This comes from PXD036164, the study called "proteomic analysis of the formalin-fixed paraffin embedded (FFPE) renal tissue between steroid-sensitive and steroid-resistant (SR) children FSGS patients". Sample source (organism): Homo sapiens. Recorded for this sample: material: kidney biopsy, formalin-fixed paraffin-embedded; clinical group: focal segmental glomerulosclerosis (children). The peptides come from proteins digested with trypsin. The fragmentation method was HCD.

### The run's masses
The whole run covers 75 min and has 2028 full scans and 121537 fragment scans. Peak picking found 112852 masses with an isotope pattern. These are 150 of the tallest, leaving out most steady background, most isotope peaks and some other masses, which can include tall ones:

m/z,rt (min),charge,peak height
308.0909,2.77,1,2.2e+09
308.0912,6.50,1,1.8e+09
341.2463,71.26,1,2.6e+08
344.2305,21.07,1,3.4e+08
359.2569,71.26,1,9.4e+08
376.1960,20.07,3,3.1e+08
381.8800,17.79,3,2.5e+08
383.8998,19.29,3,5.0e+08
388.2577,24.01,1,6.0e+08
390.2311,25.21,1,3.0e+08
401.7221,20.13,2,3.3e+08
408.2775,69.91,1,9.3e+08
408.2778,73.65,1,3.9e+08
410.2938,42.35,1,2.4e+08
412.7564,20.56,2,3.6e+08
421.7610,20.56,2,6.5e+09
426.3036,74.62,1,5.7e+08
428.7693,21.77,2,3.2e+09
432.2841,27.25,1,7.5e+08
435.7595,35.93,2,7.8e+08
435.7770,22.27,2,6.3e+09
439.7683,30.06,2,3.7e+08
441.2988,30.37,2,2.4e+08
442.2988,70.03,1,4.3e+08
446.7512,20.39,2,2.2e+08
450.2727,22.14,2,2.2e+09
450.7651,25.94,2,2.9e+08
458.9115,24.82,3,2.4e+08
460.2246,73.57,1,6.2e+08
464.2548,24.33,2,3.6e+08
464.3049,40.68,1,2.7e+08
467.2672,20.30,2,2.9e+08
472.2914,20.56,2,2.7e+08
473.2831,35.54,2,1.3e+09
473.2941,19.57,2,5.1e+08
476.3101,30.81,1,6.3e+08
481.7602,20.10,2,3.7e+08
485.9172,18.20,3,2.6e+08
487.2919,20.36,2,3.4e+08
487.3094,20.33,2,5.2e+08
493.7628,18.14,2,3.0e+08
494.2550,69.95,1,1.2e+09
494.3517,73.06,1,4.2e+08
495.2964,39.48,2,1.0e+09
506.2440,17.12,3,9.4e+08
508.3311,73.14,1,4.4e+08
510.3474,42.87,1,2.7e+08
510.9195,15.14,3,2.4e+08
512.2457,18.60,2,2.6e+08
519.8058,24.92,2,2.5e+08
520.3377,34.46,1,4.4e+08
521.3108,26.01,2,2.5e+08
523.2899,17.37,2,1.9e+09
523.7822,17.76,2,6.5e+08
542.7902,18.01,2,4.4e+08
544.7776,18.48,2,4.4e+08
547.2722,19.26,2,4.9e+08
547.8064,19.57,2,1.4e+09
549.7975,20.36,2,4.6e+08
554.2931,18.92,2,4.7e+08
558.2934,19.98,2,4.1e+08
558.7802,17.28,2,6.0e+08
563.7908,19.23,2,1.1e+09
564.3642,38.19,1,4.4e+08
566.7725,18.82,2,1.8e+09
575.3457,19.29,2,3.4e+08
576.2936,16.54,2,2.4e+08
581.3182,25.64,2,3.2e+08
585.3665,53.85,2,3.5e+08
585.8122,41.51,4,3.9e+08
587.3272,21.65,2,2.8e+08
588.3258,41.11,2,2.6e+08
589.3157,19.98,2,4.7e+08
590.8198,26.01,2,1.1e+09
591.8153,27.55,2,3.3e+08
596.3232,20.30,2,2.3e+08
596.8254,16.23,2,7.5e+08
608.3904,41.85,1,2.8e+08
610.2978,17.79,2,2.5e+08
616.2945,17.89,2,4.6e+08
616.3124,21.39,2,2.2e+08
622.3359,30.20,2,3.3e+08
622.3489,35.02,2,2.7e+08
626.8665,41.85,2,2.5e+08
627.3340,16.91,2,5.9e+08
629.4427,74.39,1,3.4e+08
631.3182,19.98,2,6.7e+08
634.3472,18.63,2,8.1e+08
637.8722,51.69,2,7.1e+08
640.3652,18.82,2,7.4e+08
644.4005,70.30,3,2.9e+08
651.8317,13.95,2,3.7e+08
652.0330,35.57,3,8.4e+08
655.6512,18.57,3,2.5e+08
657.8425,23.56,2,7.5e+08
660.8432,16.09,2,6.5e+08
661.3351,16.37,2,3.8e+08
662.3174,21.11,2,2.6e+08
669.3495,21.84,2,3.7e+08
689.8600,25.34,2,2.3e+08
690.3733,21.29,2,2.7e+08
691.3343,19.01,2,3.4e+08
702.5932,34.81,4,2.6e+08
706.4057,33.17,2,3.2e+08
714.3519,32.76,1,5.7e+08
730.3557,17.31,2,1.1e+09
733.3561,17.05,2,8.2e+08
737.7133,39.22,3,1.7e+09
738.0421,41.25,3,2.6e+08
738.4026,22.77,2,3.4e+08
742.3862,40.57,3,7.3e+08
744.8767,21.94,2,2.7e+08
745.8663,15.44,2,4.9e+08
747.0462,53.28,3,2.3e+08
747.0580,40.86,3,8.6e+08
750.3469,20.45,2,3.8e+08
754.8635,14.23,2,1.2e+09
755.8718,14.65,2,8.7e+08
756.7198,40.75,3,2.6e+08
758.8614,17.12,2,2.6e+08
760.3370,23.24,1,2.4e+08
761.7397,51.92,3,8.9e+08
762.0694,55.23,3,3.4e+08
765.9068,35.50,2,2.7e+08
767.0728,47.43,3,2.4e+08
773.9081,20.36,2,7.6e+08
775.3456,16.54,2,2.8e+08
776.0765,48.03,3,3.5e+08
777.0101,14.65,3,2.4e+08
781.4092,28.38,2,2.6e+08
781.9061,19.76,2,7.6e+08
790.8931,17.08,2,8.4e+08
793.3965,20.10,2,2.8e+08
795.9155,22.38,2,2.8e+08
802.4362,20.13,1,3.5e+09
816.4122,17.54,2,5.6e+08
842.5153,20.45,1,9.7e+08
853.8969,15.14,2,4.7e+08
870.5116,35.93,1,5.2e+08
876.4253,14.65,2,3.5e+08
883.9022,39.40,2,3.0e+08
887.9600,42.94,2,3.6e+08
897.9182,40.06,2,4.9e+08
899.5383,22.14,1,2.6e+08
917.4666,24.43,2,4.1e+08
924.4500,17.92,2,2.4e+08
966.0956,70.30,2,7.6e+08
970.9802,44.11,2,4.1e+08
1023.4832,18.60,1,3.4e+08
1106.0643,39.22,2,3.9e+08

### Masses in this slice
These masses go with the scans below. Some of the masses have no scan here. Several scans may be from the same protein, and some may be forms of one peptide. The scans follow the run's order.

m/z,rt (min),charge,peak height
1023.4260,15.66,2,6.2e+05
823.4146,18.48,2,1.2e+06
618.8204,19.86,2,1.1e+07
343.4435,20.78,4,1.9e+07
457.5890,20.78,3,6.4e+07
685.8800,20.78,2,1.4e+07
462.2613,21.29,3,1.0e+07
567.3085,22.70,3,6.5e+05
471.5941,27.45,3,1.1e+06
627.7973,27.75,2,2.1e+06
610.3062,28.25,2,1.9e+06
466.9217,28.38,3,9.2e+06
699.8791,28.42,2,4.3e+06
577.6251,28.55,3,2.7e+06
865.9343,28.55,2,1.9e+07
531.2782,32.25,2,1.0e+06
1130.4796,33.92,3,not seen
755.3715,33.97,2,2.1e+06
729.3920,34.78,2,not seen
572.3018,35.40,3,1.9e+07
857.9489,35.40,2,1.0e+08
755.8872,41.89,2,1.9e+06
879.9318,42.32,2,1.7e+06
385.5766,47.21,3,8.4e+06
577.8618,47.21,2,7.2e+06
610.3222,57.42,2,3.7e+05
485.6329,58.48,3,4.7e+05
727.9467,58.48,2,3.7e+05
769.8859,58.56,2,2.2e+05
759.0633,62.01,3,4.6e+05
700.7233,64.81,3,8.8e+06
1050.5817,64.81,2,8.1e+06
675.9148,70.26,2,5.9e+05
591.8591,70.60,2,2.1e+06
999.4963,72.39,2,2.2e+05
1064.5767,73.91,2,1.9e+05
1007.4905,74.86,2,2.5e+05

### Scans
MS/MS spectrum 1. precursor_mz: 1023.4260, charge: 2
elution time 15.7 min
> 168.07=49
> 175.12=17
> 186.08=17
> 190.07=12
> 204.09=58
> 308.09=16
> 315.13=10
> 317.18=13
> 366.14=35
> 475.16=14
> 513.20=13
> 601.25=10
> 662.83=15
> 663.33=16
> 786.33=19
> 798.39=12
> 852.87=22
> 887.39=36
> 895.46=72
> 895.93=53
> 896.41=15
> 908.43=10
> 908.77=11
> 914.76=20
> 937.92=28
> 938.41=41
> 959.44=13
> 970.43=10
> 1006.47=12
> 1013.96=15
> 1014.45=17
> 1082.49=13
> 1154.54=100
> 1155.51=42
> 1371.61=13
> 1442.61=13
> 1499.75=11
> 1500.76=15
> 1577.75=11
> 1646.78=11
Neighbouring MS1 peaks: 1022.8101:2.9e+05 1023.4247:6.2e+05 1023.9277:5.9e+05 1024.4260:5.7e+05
Sequence: (fo)-TGQC(cam)EC(cam)QPGITGQHC(cam)ER
P(correct): 80%
Matched peaks: y10 at 1154.54, y7 at 887.39, y6 at 786.33, y1 at 175.12, b4 at 475.16, y12 at 1442.61, y4 at 601.25, b3 at 315.13

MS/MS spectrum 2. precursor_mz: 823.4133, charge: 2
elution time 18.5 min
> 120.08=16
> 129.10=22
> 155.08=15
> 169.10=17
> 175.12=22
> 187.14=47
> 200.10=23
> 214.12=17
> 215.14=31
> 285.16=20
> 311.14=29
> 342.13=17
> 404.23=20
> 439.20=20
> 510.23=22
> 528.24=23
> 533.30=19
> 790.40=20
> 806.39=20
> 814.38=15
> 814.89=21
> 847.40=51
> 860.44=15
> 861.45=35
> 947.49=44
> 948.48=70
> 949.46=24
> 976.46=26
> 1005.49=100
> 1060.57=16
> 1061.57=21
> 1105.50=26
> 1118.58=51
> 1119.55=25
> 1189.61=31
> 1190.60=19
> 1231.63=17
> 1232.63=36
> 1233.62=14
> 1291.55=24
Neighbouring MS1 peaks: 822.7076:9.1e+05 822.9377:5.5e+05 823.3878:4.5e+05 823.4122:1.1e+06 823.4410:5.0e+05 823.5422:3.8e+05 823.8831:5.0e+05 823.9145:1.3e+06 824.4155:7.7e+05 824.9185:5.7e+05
Sequence: EAQQALGSAAADATE(me)AK
P(correct): 35%
Matched peaks: y11 at 1005.49, y10 at 948.48, y12 at 1118.58, y9 at 861.45, y13 at 1189.61, b3-H2O at 311.14, int(AQ) at 200.10, b5 at 528.24, b5-H2O at 510.23, y1-H2O at 129.10, parent-NH3²⁺ at 814.89, y8 at 790.40, b4-H2O at 439.20, y5 at 533.30, int(AAA) at 214.12

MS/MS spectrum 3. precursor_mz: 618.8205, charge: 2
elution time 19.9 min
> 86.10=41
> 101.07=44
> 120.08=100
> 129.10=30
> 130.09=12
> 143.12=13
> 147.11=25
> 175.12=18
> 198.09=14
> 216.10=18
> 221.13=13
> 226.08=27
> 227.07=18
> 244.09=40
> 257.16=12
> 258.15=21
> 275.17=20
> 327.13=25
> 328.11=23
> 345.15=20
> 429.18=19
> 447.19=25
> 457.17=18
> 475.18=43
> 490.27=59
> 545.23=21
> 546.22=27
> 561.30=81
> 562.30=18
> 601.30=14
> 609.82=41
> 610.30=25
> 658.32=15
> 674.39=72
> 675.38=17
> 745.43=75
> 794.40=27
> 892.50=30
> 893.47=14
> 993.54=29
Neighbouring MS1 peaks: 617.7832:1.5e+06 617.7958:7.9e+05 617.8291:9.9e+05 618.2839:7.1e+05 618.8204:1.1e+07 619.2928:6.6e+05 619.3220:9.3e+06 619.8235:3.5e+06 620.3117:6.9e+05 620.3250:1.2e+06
Sequence: QDTFALASQQK
P(correct): 99%
Matched peaks: imm F at 120.08, y5 at 561.30, y7 at 745.43, y6 at 674.39, y4 at 490.27, a1 at 101.07, b4-NH3 at 475.18, parent-H2O²⁺ at 609.82, imm L/I at 86.10, b2 at 244.09, y8 at 892.50, y1-H2O at 129.10, y9 at 993.54, b5-NH3 at 546.22, b2-H2O at 226.08, b3-H2O at 327.13, parent-NH3²⁺ at 610.30, y1 at 147.11, b3-NH3 at 328.11, y2-NH3 at 258.15, b5-H2O at 545.23, y2 at 275.17, b3 at 345.15, a2 at 216.10, b2-NH3 at 227.07, b6-H2O at 658.32, y2-H2O at 257.16, y1-NH3 at 130.09

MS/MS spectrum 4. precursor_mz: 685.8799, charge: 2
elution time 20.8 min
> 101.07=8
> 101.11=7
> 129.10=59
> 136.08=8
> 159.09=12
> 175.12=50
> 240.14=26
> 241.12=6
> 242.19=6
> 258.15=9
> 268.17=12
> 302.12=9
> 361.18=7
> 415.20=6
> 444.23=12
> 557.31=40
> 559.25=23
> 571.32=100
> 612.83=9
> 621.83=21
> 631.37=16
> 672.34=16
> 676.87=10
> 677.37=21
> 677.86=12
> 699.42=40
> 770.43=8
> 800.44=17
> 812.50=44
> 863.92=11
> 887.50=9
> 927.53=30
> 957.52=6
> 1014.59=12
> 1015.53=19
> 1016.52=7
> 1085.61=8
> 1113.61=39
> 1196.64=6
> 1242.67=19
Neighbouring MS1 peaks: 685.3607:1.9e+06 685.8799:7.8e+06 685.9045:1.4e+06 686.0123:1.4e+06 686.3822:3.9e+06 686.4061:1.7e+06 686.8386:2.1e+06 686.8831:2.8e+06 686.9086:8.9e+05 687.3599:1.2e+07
Sequence: KEWDLKPIADR
P(correct): 99%
Matched peaks: y5 at 571.32, y1 at 175.12, y7 at 812.50, y6 at 699.42, y9²⁺ at 557.31, y9 at 1113.61, y8 at 927.53, b2-H2O at 240.14, b4 at 559.25, y10²⁺ at 621.83, parent-NH3²⁺ at 677.37, y10 at 1242.67, b6 at 800.44, b5 at 672.34, imm W at 159.09, b3 at 444.23, parent-H2O²⁺ at 676.87, y10-H2O²⁺ at 612.83, b2 at 258.15, int(WD) at 302.12, a1 at 101.11, y3 at 361.18, int(LK) at 242.19, int(WDL) at 415.20, b10 at 1196.64, b2-NH3 at 241.12

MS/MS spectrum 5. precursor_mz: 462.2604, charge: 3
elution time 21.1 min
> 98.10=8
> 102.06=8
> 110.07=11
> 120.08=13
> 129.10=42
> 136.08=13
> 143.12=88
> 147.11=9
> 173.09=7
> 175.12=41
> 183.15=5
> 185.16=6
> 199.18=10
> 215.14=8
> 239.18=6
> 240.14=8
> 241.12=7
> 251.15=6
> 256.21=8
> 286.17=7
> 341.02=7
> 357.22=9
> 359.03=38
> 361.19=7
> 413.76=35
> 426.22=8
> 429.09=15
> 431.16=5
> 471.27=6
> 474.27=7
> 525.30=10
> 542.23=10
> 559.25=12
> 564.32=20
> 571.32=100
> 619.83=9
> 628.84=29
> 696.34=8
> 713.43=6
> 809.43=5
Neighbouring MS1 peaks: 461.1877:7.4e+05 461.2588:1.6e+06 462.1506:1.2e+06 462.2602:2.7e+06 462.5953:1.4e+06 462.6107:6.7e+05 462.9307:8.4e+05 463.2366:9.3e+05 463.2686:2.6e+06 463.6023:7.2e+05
Compared with scan 4, the neutral mass is about 14.01 Da heavier. Recurring here: scan 4's b4, y1, y3 and y5. Shifted by that mass, divided by the ion's charge: that scan's y6 to 713.43, y9²⁺ to 564.32, y10²⁺ to 628.84.
Sequence: KEWDLK(me)PIADR
P(correct): 90%
Matched peaks: y5 at 571.32, y1 at 175.12, y7²⁺ at 413.76, y10²⁺ at 628.84, y9²⁺ at 564.32, b4 at 559.25, b4-NH3 at 542.23, y10-H2O²⁺ at 619.83, y6²⁺ at 357.22, int(LK(me)) at 256.21, imm E at 102.06, b2-H2O at 240.14, y3 at 361.19, b2-NH3 at 241.12, y4 at 474.27, y5²⁺ at 286.17, y8²⁺ at 471.27, y6 at 713.43, int(EWD) at 431.16

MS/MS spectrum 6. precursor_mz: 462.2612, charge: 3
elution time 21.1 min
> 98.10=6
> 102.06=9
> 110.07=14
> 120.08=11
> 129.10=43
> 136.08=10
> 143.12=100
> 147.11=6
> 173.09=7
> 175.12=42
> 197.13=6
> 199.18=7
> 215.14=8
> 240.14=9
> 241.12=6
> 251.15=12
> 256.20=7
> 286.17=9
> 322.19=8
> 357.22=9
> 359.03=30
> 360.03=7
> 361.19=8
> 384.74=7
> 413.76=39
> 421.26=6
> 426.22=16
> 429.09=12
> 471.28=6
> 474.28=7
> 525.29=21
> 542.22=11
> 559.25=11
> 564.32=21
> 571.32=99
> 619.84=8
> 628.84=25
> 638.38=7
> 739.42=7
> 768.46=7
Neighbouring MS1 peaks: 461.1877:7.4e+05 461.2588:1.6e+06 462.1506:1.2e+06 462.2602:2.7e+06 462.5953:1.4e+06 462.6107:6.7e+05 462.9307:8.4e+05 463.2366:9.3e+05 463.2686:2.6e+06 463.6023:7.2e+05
The same precursor as scan 5 and at about the same time. The peaks in common include scan 5's y3, y5, y5²⁺, y6²⁺, y7²⁺, y8²⁺, y9²⁺ and y10²⁺.
Sequence: KEWDLK(me)PIADR
P(correct): 90%
Matched peaks: y5 at 571.32, y1 at 175.12, y7²⁺ at 413.76, y10²⁺ at 628.84, y9²⁺ at 564.32, y5²⁺ at 286.17, y6²⁺ at 357.22, b2-H2O at 240.14, imm E at 102.06, y10-H2O²⁺ at 619.84, y3 at 361.19, int(LK(me)) at 256.20, b2-NH3 at 241.12, y8²⁺ at 471.28

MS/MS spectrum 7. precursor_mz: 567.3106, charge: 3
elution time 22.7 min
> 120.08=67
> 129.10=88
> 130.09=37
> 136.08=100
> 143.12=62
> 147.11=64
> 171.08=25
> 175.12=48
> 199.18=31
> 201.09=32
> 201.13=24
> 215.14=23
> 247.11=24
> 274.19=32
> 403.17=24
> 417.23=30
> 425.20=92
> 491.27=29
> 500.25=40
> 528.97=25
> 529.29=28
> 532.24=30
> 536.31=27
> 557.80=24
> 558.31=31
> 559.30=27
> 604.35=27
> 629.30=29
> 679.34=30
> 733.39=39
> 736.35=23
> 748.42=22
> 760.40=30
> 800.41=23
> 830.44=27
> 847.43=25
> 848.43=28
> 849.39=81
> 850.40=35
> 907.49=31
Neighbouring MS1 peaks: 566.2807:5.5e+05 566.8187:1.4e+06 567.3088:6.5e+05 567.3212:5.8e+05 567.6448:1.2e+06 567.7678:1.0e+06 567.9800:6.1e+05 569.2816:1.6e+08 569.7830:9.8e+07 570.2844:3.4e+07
Sequence: DRLDEVK(me)EQVAEVR
P(correct): 35%
Matched peaks: y1 at 175.12, b4 at 500.25, y2 at 274.19, b5 at 629.30, y7 at 830.44, y9²⁺ at 536.31

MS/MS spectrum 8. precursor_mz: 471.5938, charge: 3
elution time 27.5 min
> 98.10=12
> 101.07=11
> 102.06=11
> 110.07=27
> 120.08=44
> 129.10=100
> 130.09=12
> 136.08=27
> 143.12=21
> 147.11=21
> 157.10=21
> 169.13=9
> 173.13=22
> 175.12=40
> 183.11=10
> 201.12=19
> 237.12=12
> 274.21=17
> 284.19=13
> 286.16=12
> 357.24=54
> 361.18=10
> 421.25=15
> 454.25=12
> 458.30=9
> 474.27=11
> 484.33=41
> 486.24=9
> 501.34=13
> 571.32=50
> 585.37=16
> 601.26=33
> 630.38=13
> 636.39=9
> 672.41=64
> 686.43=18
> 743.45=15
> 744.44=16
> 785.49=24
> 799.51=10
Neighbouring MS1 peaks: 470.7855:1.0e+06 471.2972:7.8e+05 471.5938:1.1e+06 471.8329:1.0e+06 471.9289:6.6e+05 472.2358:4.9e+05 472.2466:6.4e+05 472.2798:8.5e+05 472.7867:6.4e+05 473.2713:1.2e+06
Sequence: no reliable match

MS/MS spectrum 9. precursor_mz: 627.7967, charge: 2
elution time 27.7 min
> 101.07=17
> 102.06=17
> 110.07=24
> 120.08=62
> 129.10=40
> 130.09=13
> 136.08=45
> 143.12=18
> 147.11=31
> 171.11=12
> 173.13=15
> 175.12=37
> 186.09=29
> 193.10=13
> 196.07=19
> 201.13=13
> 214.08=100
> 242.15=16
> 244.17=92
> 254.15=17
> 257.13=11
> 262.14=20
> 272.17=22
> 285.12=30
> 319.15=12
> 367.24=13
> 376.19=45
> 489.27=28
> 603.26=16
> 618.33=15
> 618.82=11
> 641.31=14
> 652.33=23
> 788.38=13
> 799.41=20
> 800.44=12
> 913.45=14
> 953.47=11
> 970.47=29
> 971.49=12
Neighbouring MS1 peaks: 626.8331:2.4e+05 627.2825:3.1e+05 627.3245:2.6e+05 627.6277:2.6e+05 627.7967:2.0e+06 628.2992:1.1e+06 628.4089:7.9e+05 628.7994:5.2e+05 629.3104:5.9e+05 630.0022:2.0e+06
Sequence: (fo)-NAAGNFYINDK
P(correct): 85%
Matched peaks: b2 at 214.08, imm F at 120.08, imm Y at 136.08, y3 at 376.19, y1-H2O at 129.10, y1 at 147.11, b3 at 285.12, a2 at 186.09, y8 at 970.47, y4 at 489.27, y5 at 652.33, y6 at 799.41, y2 at 262.14, b2-H2O at 196.07, b6 at 603.26, y7 at 913.45, y1-NH3 at 130.09, a3 at 257.13

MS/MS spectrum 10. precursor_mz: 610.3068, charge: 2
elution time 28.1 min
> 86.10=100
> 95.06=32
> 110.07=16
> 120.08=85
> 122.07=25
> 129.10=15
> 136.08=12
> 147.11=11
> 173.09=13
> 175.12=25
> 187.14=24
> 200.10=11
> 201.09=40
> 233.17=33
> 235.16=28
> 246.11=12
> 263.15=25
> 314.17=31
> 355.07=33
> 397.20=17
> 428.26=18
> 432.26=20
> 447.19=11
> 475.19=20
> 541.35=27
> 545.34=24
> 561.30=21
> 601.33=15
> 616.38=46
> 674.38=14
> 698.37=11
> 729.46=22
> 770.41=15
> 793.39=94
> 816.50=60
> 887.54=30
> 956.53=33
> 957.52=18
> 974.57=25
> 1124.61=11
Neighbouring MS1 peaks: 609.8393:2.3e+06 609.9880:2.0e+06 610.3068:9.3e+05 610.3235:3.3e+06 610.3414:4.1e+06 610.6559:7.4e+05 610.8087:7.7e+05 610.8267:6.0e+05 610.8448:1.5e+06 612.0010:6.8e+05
Compared with scan 3, the neutral mass is about 17.03 Da lighter. Shared peaks include that scan's y1, y5 and y6.
Sequence: (pyro)-QDTFALASQQK
P(correct): 90%
Matched peaks: imm L/I at 86.10, imm F at 120.08, y5 at 561.30, b4 at 475.19, y1-H2O at 129.10, y6 at 674.38, y1 at 147.11

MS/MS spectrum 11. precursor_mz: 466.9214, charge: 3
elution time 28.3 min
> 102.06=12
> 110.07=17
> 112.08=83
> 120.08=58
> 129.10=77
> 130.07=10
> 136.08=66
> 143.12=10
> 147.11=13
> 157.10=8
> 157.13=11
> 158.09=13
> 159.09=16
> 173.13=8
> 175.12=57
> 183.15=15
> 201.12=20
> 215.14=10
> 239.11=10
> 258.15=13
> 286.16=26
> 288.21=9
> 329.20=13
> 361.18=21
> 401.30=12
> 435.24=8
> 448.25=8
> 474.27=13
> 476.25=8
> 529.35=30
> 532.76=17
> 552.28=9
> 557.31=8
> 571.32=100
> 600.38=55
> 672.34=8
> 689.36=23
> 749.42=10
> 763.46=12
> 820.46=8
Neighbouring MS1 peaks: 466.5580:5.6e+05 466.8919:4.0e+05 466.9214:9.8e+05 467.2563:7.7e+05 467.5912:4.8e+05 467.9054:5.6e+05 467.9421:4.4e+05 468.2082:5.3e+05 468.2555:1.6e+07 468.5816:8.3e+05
Against scan 4, this peptide measures about 28.00 Da heavier. The peaks in common include that scan's b2, b5, y1, y3 and y5.
Sequence: KEWDLK(fo)PIADR
P(correct): 90%
Matched peaks: y5 at 571.32, y1 at 175.12, y3 at 361.18, imm W at 159.09, y1-NH3 at 158.09, b2 at 258.15, y4 at 474.27, imm E at 102.06, b5 at 672.34

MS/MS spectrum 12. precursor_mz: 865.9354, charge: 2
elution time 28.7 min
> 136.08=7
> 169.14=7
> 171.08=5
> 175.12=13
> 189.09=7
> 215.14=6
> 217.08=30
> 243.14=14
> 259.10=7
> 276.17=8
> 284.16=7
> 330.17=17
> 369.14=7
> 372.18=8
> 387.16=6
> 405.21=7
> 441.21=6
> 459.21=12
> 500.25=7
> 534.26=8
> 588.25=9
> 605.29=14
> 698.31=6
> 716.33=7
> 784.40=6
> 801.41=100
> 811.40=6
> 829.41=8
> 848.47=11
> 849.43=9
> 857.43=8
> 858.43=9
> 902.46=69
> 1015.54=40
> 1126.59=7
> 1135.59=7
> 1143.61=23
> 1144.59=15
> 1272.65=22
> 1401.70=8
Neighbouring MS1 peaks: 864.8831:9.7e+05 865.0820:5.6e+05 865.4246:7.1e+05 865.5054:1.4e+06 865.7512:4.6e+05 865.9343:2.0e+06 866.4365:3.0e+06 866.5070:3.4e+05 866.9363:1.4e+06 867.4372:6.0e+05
Sequence: SELEEQLTPVAEETR
P(correct): 99%
Matched peaks: y7 at 801.41, y8 at 902.46, y9 at 1015.54, b2 at 217.08, y10 at 1143.61, y11 at 1272.65, b3 at 330.17, y5 at 605.29, int(EL) at 243.14, y1 at 175.12, b4 at 459.21, b5 at 588.25, y12 at 1401.70, b7 at 829.41, y4 at 534.26, y2 at 276.17, parent-NH3²⁺ at 857.43, b6 at 716.33, a2 at 189.09, y10-NH3 at 1126.59, y3 at 405.21, int(EE) at 259.10, b4-H2O at 441.21, b6-H2O at 698.31, int(LT) at 215.14, b7-H2O at 811.40, y7-NH3 at 784.40

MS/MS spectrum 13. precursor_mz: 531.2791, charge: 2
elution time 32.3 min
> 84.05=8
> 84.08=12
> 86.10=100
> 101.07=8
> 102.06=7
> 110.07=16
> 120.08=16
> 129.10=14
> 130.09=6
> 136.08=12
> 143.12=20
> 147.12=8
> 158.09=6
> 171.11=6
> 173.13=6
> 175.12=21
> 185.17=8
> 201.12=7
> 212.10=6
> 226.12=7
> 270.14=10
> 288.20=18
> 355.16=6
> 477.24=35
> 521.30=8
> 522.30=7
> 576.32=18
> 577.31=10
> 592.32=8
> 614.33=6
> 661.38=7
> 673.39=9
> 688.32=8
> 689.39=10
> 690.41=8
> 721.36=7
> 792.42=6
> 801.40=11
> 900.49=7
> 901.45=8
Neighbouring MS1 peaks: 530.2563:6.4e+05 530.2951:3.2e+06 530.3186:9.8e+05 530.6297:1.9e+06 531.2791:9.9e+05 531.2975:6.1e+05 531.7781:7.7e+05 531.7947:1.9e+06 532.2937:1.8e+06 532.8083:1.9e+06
Sequence: (fo)-LQAEAFQAR
P(correct): 60%
Other possibilities: LGEWVGLC(cam)K - 15%
More than one peptide fits the precursor and some of the fragments.
Matched peaks under the best match: imm L/I at 86.10, y1 at 175.12, imm F at 120.08, b2 at 270.14, y5 at 592.32, imm Q at 101.07, imm E-H2O at 84.05, b6 at 688.32, y6 at 721.36, imm E at 102.06, y1-NH3 at 158.09

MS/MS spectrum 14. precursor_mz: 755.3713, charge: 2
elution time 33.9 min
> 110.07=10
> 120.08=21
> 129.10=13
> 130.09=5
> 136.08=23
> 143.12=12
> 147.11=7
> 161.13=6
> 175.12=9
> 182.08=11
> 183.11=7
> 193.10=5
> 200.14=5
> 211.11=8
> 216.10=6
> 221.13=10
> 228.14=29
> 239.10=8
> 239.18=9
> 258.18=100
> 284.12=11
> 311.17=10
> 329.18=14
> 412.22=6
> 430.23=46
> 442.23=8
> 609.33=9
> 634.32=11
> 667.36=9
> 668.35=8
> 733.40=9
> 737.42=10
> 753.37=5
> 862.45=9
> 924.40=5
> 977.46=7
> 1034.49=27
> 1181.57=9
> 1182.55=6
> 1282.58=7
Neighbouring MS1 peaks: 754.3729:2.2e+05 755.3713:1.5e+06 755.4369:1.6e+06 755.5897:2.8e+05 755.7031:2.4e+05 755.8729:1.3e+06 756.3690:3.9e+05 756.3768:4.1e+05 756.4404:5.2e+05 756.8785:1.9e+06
Sequence: unassigned

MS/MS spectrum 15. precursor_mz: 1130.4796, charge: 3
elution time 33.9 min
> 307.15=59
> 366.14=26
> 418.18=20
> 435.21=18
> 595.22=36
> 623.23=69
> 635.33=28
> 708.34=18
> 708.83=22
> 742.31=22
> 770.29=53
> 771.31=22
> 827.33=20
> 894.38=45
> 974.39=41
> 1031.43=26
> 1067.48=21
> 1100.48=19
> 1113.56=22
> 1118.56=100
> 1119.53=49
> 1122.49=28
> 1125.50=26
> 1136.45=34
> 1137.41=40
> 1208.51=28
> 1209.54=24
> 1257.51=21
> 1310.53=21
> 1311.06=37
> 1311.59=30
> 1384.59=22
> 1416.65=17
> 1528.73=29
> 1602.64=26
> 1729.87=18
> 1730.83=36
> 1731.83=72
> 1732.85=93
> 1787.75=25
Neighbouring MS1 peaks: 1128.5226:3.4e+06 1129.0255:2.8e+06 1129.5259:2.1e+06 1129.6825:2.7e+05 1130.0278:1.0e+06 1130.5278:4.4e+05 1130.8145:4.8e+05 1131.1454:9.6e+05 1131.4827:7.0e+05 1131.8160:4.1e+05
Sequence: C(cam)EVN(-nh3)HFGFGPEGC(cam)KPC(cam)DC(cam)HPEGSLSLQC(cam)K
P(correct): 35%
Matched peaks: y10 at 1118.56, b5 at 623.23, y2 at 307.15, b6 at 770.29, y15²⁺ at 894.38, b8 at 974.39, b19²⁺ at 1136.45, y19-H2O²⁺ at 1122.49, y21²⁺ at 1208.51, y5 at 635.33, b14 at 1602.64, b9 at 1031.43, y15 at 1787.75, y12²⁺+i at 708.83, b11 at 1257.51, y3-NH3 at 418.18, b7 at 827.33, y3 at 435.21, y12²⁺ at 708.34

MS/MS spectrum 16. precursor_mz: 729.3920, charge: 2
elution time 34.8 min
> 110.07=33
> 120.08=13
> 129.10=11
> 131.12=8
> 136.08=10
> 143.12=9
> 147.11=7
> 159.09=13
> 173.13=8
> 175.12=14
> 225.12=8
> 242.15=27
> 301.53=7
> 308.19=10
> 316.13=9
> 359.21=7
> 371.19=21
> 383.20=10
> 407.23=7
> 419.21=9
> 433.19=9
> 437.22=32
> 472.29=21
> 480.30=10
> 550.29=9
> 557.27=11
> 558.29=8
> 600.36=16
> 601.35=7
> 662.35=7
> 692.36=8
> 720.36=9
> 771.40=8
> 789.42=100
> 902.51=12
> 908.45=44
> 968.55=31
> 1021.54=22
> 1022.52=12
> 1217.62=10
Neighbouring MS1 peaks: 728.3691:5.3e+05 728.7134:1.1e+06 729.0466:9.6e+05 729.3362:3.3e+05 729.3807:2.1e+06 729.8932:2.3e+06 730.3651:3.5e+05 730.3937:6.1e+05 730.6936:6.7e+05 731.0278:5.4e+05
Sequence: LDAHLYWSIPSR
P(correct): 90%
Matched peaks: y7 at 908.45, imm H at 110.07, b4 at 437.22, y8 at 1021.54, y4 at 472.29, y1 at 175.12, imm W at 159.09, imm Y at 136.08, b4-H2O at 419.21, b5 at 550.29, y3 at 359.21
Probably mixed in: IQEWIPPSTPYK, charge 2, m/z 729.89; its peaks: y1 at 147.11, b2 at 242.15, b3 at 371.19, b4 at 557.27, y6 at 692.36, y7 at 789.42

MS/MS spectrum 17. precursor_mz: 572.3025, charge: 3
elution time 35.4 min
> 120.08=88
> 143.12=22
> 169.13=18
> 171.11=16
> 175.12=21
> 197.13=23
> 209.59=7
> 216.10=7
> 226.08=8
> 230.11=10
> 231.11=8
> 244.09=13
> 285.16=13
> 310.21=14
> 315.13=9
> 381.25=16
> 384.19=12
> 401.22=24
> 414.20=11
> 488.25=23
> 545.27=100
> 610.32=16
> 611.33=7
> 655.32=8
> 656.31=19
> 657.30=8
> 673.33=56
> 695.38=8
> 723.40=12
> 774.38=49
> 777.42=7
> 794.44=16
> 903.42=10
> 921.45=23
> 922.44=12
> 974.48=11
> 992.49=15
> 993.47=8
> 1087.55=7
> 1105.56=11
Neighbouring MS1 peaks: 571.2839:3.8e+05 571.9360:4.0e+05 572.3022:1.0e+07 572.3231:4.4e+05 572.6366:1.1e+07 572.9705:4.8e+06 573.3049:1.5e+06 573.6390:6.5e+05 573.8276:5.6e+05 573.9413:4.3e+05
Sequence: VANEPVLAFTQGSPER
P(correct): 99%
Matched peaks: y5 at 545.27, imm F at 120.08, y6 at 673.33, y7 at 774.38, y3 at 401.22, y4 at 488.25, y8 at 921.45, int(PV) at 197.13, a2 at 143.12, y1 at 175.12, y6-NH3 at 656.31, int(PV-CO) at 169.13, b2 at 171.11, int(PVLA) at 381.25, b8 at 794.44, b6 at 610.32, y9 at 992.49, int(PVL) at 310.21, int(NE) at 244.09, b3 at 285.16, y3-NH3 at 384.19, b7 at 723.40, b4 at 414.20, y10 at 1105.56, y9-H2O at 974.48, y8-H2O at 903.42, int(TQ) at 230.11, int(ANE) at 315.13, y6-H2O at 655.32, int(NE-H2O) at 226.08, b8-NH3 at 777.42, y10-H2O at 1087.55, int(NE-CO) at 216.10

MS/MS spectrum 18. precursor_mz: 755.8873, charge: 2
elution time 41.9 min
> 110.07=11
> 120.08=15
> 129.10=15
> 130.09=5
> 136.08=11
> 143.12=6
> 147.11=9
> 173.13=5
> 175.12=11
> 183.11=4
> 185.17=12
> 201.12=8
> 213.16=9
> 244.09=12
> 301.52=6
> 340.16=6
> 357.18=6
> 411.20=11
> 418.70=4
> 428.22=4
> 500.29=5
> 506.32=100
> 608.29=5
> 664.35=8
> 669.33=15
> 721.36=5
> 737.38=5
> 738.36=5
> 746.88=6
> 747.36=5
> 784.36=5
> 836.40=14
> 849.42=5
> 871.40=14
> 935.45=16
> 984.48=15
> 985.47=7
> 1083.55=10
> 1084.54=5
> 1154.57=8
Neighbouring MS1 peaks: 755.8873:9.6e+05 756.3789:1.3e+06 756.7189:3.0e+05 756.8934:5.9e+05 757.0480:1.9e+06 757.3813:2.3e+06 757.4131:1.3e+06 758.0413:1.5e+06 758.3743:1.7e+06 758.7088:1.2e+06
Sequence: QDIAVISDSYFPR
P(correct): 99%
Matched peaks: y5 at 669.33, imm F at 120.08, y8 at 984.48, y7 at 871.40, b2 at 244.09, imm Y at 136.08, y1 at 175.12, y9 at 1083.55, y10 at 1154.57, parent-H2O²⁺ at 746.88, b3 at 357.18, parent-NH3²⁺ at 747.36, y6 at 784.36, b4 at 428.22

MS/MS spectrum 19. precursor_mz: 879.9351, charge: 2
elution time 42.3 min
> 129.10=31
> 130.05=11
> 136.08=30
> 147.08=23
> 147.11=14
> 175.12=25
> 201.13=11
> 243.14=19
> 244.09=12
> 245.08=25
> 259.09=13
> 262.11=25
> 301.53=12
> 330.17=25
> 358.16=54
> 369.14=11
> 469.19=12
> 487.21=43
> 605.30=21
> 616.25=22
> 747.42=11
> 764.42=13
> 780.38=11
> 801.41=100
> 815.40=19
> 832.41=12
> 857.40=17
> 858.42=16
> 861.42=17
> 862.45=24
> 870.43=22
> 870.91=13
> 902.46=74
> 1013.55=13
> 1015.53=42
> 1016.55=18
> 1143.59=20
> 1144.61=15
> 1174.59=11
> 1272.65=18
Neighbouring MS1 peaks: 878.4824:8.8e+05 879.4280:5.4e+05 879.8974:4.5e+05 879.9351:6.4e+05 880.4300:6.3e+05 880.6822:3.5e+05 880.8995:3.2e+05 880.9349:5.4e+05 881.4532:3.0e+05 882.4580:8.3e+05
Compared with scan 12, this peptide measures about 28.00 Da heavier. Recurring here: that scan's y1, y5, y7, y8, y9, y10 and y11. Shifted by that mass: scan 12's b2 to 245.08, b3 to 358.16, b4 to 487.21, b5 to 616.25, b7 to 857.40.
Sequence: (fo)-SELEEQLTPVAEETR
P(correct): 85%
Matched peaks: y7 at 801.41, y8 at 902.46, b3 at 358.16, b4 at 487.21, y9 at 1015.53, b2 at 245.08, y1 at 175.12, a3 at 330.17, b5 at 616.25, y5 at 605.30, y10 at 1143.59, int(EL) at 243.14, y11 at 1272.65, b7 at 857.40, int(EE) at 259.09, parent-H2O²⁺ at 870.91, b4-H2O at 469.19

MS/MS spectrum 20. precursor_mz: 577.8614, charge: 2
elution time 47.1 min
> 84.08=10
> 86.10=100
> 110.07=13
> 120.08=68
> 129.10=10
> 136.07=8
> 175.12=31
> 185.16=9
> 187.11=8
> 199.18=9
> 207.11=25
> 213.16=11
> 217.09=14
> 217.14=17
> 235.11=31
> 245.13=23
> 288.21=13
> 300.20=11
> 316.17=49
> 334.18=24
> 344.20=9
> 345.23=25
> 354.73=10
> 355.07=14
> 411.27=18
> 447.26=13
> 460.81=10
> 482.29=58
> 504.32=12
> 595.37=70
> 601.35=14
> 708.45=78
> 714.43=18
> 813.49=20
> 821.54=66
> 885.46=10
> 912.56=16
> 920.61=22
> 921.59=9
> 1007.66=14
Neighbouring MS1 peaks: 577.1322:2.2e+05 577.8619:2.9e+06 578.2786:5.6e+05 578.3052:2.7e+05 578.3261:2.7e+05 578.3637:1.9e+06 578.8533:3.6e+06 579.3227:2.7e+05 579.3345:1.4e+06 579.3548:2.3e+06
Sequence: FSVLLLHGIR
P(correct): 99%
Matched peaks: imm L/I at 86.10, y6 at 708.45, y5 at 595.37, imm F at 120.08, y7 at 821.54, y4 at 482.29, b3-H2O at 316.17, b2 at 235.11, y1 at 175.12, y3 at 345.23, a2 at 207.11, b3 at 334.18, y8 at 920.61, y7²⁺ at 411.27, b2-H2O at 217.09, y9 at 1007.66, b4 at 447.26, y2 at 288.21, imm H at 110.07, y9²⁺ at 504.32, int(VL) at 213.16, y8²⁺ at 460.81, y6²⁺ at 354.73, int(VL-CO) at 185.16, int(SV) at 187.11
Probably mixed in: MLVVLLQANR, charge 2, m/z 578.85; its peaks: b2 at 245.13, y5 at 601.35, y6 at 714.43, y7 at 813.49, y8 at 912.56

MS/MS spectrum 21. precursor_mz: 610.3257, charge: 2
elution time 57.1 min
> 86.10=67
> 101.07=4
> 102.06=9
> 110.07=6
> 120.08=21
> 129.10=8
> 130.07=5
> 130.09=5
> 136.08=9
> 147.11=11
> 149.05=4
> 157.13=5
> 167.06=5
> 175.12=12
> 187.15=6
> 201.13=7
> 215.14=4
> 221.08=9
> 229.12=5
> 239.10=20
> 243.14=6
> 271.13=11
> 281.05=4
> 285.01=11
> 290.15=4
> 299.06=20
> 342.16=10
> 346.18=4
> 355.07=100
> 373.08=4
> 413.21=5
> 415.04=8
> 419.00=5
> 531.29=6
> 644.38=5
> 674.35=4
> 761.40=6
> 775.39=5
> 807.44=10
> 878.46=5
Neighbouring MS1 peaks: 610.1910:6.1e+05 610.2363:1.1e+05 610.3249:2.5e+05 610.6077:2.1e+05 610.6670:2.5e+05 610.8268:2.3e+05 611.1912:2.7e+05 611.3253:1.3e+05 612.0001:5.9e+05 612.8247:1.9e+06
Sequence: (fo)-LEAAYLDLQR
P(correct): 85%
Matched peaks: imm L/I at 86.10, y1 at 175.12, b2 at 271.13, b3 at 342.16, y6 at 807.44, imm E at 102.06, imm Y at 136.08, a2 at 243.14, y4 at 531.29, y7 at 878.46, y5 at 644.38, b4 at 413.21, imm Q at 101.07

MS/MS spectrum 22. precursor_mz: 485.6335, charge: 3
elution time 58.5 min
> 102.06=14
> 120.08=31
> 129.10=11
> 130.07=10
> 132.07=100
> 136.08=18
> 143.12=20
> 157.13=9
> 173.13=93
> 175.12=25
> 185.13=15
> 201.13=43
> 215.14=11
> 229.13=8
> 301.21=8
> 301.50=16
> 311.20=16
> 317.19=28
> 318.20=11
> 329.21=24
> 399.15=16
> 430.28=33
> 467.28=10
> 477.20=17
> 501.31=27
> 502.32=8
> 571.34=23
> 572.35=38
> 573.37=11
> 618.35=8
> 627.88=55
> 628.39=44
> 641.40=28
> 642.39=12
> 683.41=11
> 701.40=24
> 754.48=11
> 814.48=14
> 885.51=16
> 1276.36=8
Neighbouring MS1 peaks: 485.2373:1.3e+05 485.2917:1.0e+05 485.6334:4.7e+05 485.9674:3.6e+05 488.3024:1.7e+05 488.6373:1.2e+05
Sequence: SLLNK(me)AIEAALAAR
P(correct): 85%
Matched peaks: a2 at 173.13, y12²⁺ at 627.88, b2 at 201.13, y6 at 572.35, y4 at 430.28, b6 at 641.40, y3 at 317.19, y5 at 501.31, y1 at 175.12, y7 at 701.40, y11²⁺ at 571.34, y9 at 885.51, int(AI) at 185.13, y8 at 814.48, imm E at 102.06, b7 at 754.48, int(AI-CO) at 157.13, y2-NH3 at 229.13

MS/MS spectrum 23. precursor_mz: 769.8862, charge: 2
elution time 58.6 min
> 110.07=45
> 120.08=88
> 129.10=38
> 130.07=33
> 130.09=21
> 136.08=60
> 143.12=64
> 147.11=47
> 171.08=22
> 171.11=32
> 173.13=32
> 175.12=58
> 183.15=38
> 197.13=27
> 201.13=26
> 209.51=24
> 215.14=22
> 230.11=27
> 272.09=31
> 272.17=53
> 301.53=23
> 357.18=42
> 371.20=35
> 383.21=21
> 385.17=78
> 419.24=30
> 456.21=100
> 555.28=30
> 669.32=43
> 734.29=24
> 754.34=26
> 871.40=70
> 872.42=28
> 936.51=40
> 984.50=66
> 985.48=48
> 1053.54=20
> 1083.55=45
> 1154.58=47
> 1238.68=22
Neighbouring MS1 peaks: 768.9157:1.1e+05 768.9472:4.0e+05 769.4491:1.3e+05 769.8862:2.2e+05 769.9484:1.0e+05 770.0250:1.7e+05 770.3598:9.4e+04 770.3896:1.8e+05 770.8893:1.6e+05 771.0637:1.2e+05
Compared with scan 18, the neutral mass is about 28.00 Da heavier. The peaks in common include scan 18's y1, y5, y7, y9 and y10. Moved by the same mass: that scan's b2 to 272.09, b3 to 385.17, b4 to 456.21.
Sequence: (fo)-QDIAVISDSYFPR
P(correct): 90%
Matched peaks: b4 at 456.21, imm F at 120.08, b3 at 385.17, y7 at 871.40, int(AV-CO) at 143.12, imm Y at 136.08, y1 at 175.12, y2 at 272.17, y10 at 1154.58, y9 at 1083.55, y5 at 669.32, a3 at 357.18, int(IS-CO) at 173.13, int(AV) at 171.11, b2 at 272.09, y3 at 419.24, b5 at 555.28, int(IS) at 201.13

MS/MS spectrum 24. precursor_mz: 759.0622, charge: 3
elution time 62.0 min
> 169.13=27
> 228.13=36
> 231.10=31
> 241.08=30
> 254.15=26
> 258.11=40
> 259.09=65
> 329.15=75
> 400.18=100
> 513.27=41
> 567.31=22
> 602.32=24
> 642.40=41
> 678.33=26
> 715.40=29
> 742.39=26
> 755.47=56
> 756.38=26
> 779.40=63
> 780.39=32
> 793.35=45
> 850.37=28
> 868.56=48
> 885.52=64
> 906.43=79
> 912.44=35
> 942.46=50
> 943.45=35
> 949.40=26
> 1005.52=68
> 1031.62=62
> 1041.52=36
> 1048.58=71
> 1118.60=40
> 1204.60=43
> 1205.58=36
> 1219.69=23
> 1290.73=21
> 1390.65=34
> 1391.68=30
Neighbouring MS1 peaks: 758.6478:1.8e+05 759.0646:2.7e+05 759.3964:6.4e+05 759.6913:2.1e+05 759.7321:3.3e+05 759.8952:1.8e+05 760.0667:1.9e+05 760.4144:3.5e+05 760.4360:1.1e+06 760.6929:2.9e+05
Sequence: EEIFGPVLSVYVYPDDK(me)YK
P(correct): 30%
Other possibilities: EEIFGPVLSVYVYPDD(me)KYK - 5%
The fragments leave the site open.
Matched peaks under the best match: b2 at 259.09, y6 at 779.40, y7 at 942.46, y9 at 1204.60, y8 at 1041.52, a2 at 231.10, b2-H2O at 241.08, int(GPV) at 254.15, y4 at 567.31

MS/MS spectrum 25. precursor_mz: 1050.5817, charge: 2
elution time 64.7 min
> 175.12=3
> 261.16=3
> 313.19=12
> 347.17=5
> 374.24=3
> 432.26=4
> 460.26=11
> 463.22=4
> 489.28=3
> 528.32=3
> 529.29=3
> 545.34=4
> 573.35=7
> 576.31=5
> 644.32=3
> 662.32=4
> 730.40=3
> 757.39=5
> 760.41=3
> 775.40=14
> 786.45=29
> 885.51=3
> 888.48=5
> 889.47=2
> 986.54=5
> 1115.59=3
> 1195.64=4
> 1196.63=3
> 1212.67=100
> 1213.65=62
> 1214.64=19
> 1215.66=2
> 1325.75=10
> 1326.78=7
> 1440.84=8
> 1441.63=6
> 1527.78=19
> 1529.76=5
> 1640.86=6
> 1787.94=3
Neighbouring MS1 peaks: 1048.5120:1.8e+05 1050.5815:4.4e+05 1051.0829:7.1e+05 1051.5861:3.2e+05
Sequence: IAQFLSDIPETVPLSTVNR
P(correct): 99%
Matched peaks: y11 at 1212.67, y7 at 786.45, y14 at 1527.78, b7 at 775.40, b3 at 313.19, b4 at 460.26, y12 at 1325.75, b5 at 573.35, y15 at 1640.86, int(AQF) at 347.17, y5 at 576.31, y9 at 986.54, b7-H2O at 757.39, b8 at 888.48, a4 at 432.26, int(FLSD) at 463.22, a5 at 545.34, y11-NH3 at 1195.64, y8 at 885.51, y16 at 1787.94, y10 at 1115.59, y1 at 175.12, int(FL) at 261.16, y4 at 489.28

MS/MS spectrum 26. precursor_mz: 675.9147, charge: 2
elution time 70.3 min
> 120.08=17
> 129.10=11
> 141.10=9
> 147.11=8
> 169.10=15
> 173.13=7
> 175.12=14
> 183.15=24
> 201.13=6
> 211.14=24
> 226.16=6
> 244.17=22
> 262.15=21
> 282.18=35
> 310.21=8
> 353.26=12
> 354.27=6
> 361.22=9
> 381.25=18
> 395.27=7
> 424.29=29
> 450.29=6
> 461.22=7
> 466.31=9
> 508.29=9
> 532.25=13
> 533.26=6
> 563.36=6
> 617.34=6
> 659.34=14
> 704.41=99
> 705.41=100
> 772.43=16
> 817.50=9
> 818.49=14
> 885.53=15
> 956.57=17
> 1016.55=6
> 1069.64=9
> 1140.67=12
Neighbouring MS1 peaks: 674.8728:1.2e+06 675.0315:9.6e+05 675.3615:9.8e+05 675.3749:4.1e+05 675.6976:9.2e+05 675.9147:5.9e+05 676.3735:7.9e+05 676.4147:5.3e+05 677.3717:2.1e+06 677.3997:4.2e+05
Sequence: PLALALISVSNPR
P(correct): 99%
Matched peaks: b3 at 282.18, a2 at 183.15, b2 at 211.14, y9 at 956.57, y7 at 772.43, y8 at 885.53, y6 at 659.34, y1 at 175.12, y11 at 1140.67, b5 at 466.31, y10 at 1069.64, b4 at 395.27

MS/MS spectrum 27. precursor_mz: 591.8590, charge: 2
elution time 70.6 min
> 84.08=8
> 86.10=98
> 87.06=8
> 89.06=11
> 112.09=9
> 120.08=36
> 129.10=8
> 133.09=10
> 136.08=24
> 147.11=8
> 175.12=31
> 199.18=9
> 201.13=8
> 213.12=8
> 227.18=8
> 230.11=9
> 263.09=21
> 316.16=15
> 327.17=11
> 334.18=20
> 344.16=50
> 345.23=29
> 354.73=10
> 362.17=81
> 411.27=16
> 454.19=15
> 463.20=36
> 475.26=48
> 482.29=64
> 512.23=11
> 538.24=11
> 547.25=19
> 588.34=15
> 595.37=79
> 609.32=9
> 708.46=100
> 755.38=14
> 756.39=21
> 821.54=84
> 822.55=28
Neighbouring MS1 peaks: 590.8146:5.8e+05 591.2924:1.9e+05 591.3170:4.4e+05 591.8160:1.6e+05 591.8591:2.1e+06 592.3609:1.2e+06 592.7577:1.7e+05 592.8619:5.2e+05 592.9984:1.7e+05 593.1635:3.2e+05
Relative to scan 20, the neutral mass is about 28.00 Da heavier. The peaks in common include scan 20's y1, y4, y5, y6, y6²⁺, y7 and y7²⁺. Moved by the same mass: scan 20's b3 to 362.17, b4 to 475.26.
Sequence: (fo)-FSVLLLHGIR
P(correct): 90%
Matched peaks: y6 at 708.46, imm L/I at 86.10, y7 at 821.54, b3 at 362.17, y5 at 595.37, y4 at 482.29, b3-H2O at 344.16, b4 at 475.26, imm F at 120.08, y1 at 175.12, a3 at 334.18, y7²⁺ at 411.27, b5 at 588.34, y6²⁺ at 354.73, imm R-NH3 at 112.09, int(LL-CO) at 199.18, int(LL) at 227.18

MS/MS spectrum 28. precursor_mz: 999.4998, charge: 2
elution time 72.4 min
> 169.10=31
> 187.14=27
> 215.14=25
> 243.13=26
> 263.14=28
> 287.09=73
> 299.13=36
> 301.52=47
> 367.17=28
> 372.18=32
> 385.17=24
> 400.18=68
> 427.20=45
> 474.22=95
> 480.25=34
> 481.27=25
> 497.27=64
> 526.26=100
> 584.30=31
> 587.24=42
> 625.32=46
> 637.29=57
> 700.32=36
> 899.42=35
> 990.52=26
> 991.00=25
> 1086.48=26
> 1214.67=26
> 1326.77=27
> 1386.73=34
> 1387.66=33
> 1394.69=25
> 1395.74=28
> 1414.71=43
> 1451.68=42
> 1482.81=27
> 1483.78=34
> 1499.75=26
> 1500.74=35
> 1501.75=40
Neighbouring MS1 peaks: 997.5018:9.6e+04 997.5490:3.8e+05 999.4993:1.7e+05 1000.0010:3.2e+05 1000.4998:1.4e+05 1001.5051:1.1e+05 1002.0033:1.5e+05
Sequence: (fo)-EEIFGPVLSVYVYPDDK
P(correct): 40%
Matched peaks: y4 at 474.22, b2 at 287.09, b3 at 400.18, y5 at 637.29, y7 at 899.42, a3 at 372.18, parent-NH3²⁺ at 991.00, y12 at 1394.69

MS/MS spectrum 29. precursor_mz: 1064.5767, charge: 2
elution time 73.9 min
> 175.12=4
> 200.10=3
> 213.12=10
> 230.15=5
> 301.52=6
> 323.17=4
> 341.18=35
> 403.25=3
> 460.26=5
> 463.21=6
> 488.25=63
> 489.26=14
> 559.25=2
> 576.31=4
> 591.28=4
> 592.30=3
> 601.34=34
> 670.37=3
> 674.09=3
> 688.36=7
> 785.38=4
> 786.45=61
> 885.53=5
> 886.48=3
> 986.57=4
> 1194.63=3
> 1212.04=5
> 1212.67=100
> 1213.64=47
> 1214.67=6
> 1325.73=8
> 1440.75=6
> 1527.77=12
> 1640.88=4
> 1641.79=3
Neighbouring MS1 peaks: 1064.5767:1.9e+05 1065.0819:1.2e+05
Against scan 25, this peptide measures about 27.99 Da heavier. Shared peaks include scan 25's y1, y5, y7, y8, y11, y12, y14 and y15. Moved by the same mass: that scan's b3 to 341.18, b4 to 488.25, b5 to 601.34.
Sequence: (fo)-IAQFLSDIPETVPLSTVNR
P(correct): 90%
Matched peaks: y11 at 1212.67, b4 at 488.25, y7 at 786.45, b3 at 341.18, b5 at 601.34, y14 at 1527.77, b2 at 213.12, y12 at 1325.73, b6 at 688.36, y13 at 1440.75, a4 at 460.26, y8 at 885.53, b7-H2O at 785.38, y15 at 1640.88, y5 at 576.31, y1 at 175.12, y9 at 986.57, b3-H2O at 323.17, y11-H2O at 1194.63, int(AQ) at 200.10

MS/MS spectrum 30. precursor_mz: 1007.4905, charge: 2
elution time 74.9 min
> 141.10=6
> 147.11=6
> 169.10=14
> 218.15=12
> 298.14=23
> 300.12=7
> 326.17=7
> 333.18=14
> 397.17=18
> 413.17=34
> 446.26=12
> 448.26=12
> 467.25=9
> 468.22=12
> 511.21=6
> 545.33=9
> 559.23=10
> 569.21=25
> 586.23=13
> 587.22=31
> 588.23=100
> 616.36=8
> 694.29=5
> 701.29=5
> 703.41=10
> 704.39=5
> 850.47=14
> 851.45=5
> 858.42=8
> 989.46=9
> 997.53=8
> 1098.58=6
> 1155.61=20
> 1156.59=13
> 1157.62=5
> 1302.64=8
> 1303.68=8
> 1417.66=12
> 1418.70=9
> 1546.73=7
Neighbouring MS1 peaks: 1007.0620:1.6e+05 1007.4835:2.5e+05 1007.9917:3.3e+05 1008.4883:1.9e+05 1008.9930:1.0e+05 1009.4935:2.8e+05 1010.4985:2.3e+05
Sequence: (fo)-VGDPAEDFGTFFSAVIDAK
P(correct): 90%
Matched peaks: int(DPAE) at 413.17, int(PAE) at 298.14, y11 at 1155.61, b4 at 397.17, y3 at 333.18, y8 at 850.47, y2 at 218.15, y4 at 446.26, b5 at 468.22, y7 at 703.41, y5 at 545.33, y9 at 997.53, y6 at 616.36, y14 at 1546.73, b3 at 300.12, y1 at 147.11, y10 at 1098.58

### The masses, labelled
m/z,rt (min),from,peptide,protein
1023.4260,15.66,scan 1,(fo)-TGQC(cam)EC(cam)QPGITGQHC(cam)ER (uncertain),"LAMC1, if the peptide is right"
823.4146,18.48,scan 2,EAQQALGSAAADATE(me)AK (only a guess),"LAMC1, if the peptide is right"
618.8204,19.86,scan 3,QDTFALASQQK,ACAA1
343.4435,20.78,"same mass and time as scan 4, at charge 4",KEWDLKPIADR,ALDH4A1
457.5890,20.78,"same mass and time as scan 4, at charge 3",KEWDLKPIADR,ALDH4A1
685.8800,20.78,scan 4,KEWDLKPIADR,ALDH4A1
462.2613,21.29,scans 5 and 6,KEWDLK(me)PIADR,ALDH4A1
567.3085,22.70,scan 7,DRLDEVK(me)EQVAEVR (only a guess),"APOE, if the peptide is right"
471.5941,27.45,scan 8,unknown,-
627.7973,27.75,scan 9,(fo)-NAAGNFYINDK,ALDH4A1
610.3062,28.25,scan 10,(pyro)-QDTFALASQQK,ACAA1
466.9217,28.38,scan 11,KEWDLK(fo)PIADR,ALDH4A1
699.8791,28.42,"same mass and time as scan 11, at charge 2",KEWDLK(fo)PIADR,ALDH4A1
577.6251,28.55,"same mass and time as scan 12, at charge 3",SELEEQLTPVAEETR,APOE
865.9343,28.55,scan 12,SELEEQLTPVAEETR,APOE
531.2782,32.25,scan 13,(fo)-LQAEAFQAR (uncertain),"APOE, if the peptide is right"
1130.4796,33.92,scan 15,C(cam)EVN(-nh3)HFGFGPEGC(cam)KPC(cam)DC(cam)HPEGSLSLQC(cam)K (only a guess),"LAMC1, if the peptide is right"
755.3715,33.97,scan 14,unknown,-
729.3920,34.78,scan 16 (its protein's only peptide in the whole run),LDAHLYWSIPSR,KCNJ9 (rests on one peptide)
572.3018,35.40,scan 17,VANEPVLAFTQGSPER,ALDH4A1
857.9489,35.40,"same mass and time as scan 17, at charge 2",VANEPVLAFTQGSPER,ALDH4A1
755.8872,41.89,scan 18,QDIAVISDSYFPR,LAMC1
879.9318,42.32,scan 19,(fo)-SELEEQLTPVAEETR,APOE
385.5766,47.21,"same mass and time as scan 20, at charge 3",FSVLLLHGIR,ABHD14B
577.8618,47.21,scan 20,FSVLLLHGIR,ABHD14B
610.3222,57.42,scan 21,(fo)-LEAAYLDLQR,TBCA
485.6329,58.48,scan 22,SLLNK(me)AIEAALAAR,ALDH4A1
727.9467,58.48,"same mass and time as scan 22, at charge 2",SLLNK(me)AIEAALAAR,ALDH4A1
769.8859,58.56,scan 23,(fo)-QDIAVISDSYFPR,LAMC1
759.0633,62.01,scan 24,EEIFGPVLSVYVYPDDK(me)YK (only a guess),"ALDH4A1, if the peptide is right"
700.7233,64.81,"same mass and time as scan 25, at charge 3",IAQFLSDIPETVPLSTVNR,ACAA1
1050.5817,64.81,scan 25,IAQFLSDIPETVPLSTVNR,ACAA1
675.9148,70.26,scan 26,PLALALISVSNPR,PSMD2
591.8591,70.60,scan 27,(fo)-FSVLLLHGIR,ABHD14B
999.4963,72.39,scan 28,(fo)-EEIFGPVLSVYVYPDDK (only a guess),"ALDH4A1, if the peptide is right"
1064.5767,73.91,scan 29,(fo)-IAQFLSDIPETVPLSTVNR,ACAA1
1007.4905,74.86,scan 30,(fo)-VGDPAEDFGTFFSAVIDAK,ALDH4A1

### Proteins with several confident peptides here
- Scans 3, 10, 25 and 29: 2 peptides of 3-ketoacyl-CoA thiolase, peroxisomal (ACAA1, P09110). These scans cover residues 103-121 and 199-209 of its 424 residues.
- Scans 4, 5, 6, 9, 11, 17, 22 and 30: 5 peptides of Delta-1-pyrroline-5-carboxylate dehydrogenase, mitochondrial (ALDH4A1, P30038). These scans cover residues 32-47, 100-124, 377-395 and 499-509 of its 563 residues. Scans 24 and 28 may belong here too.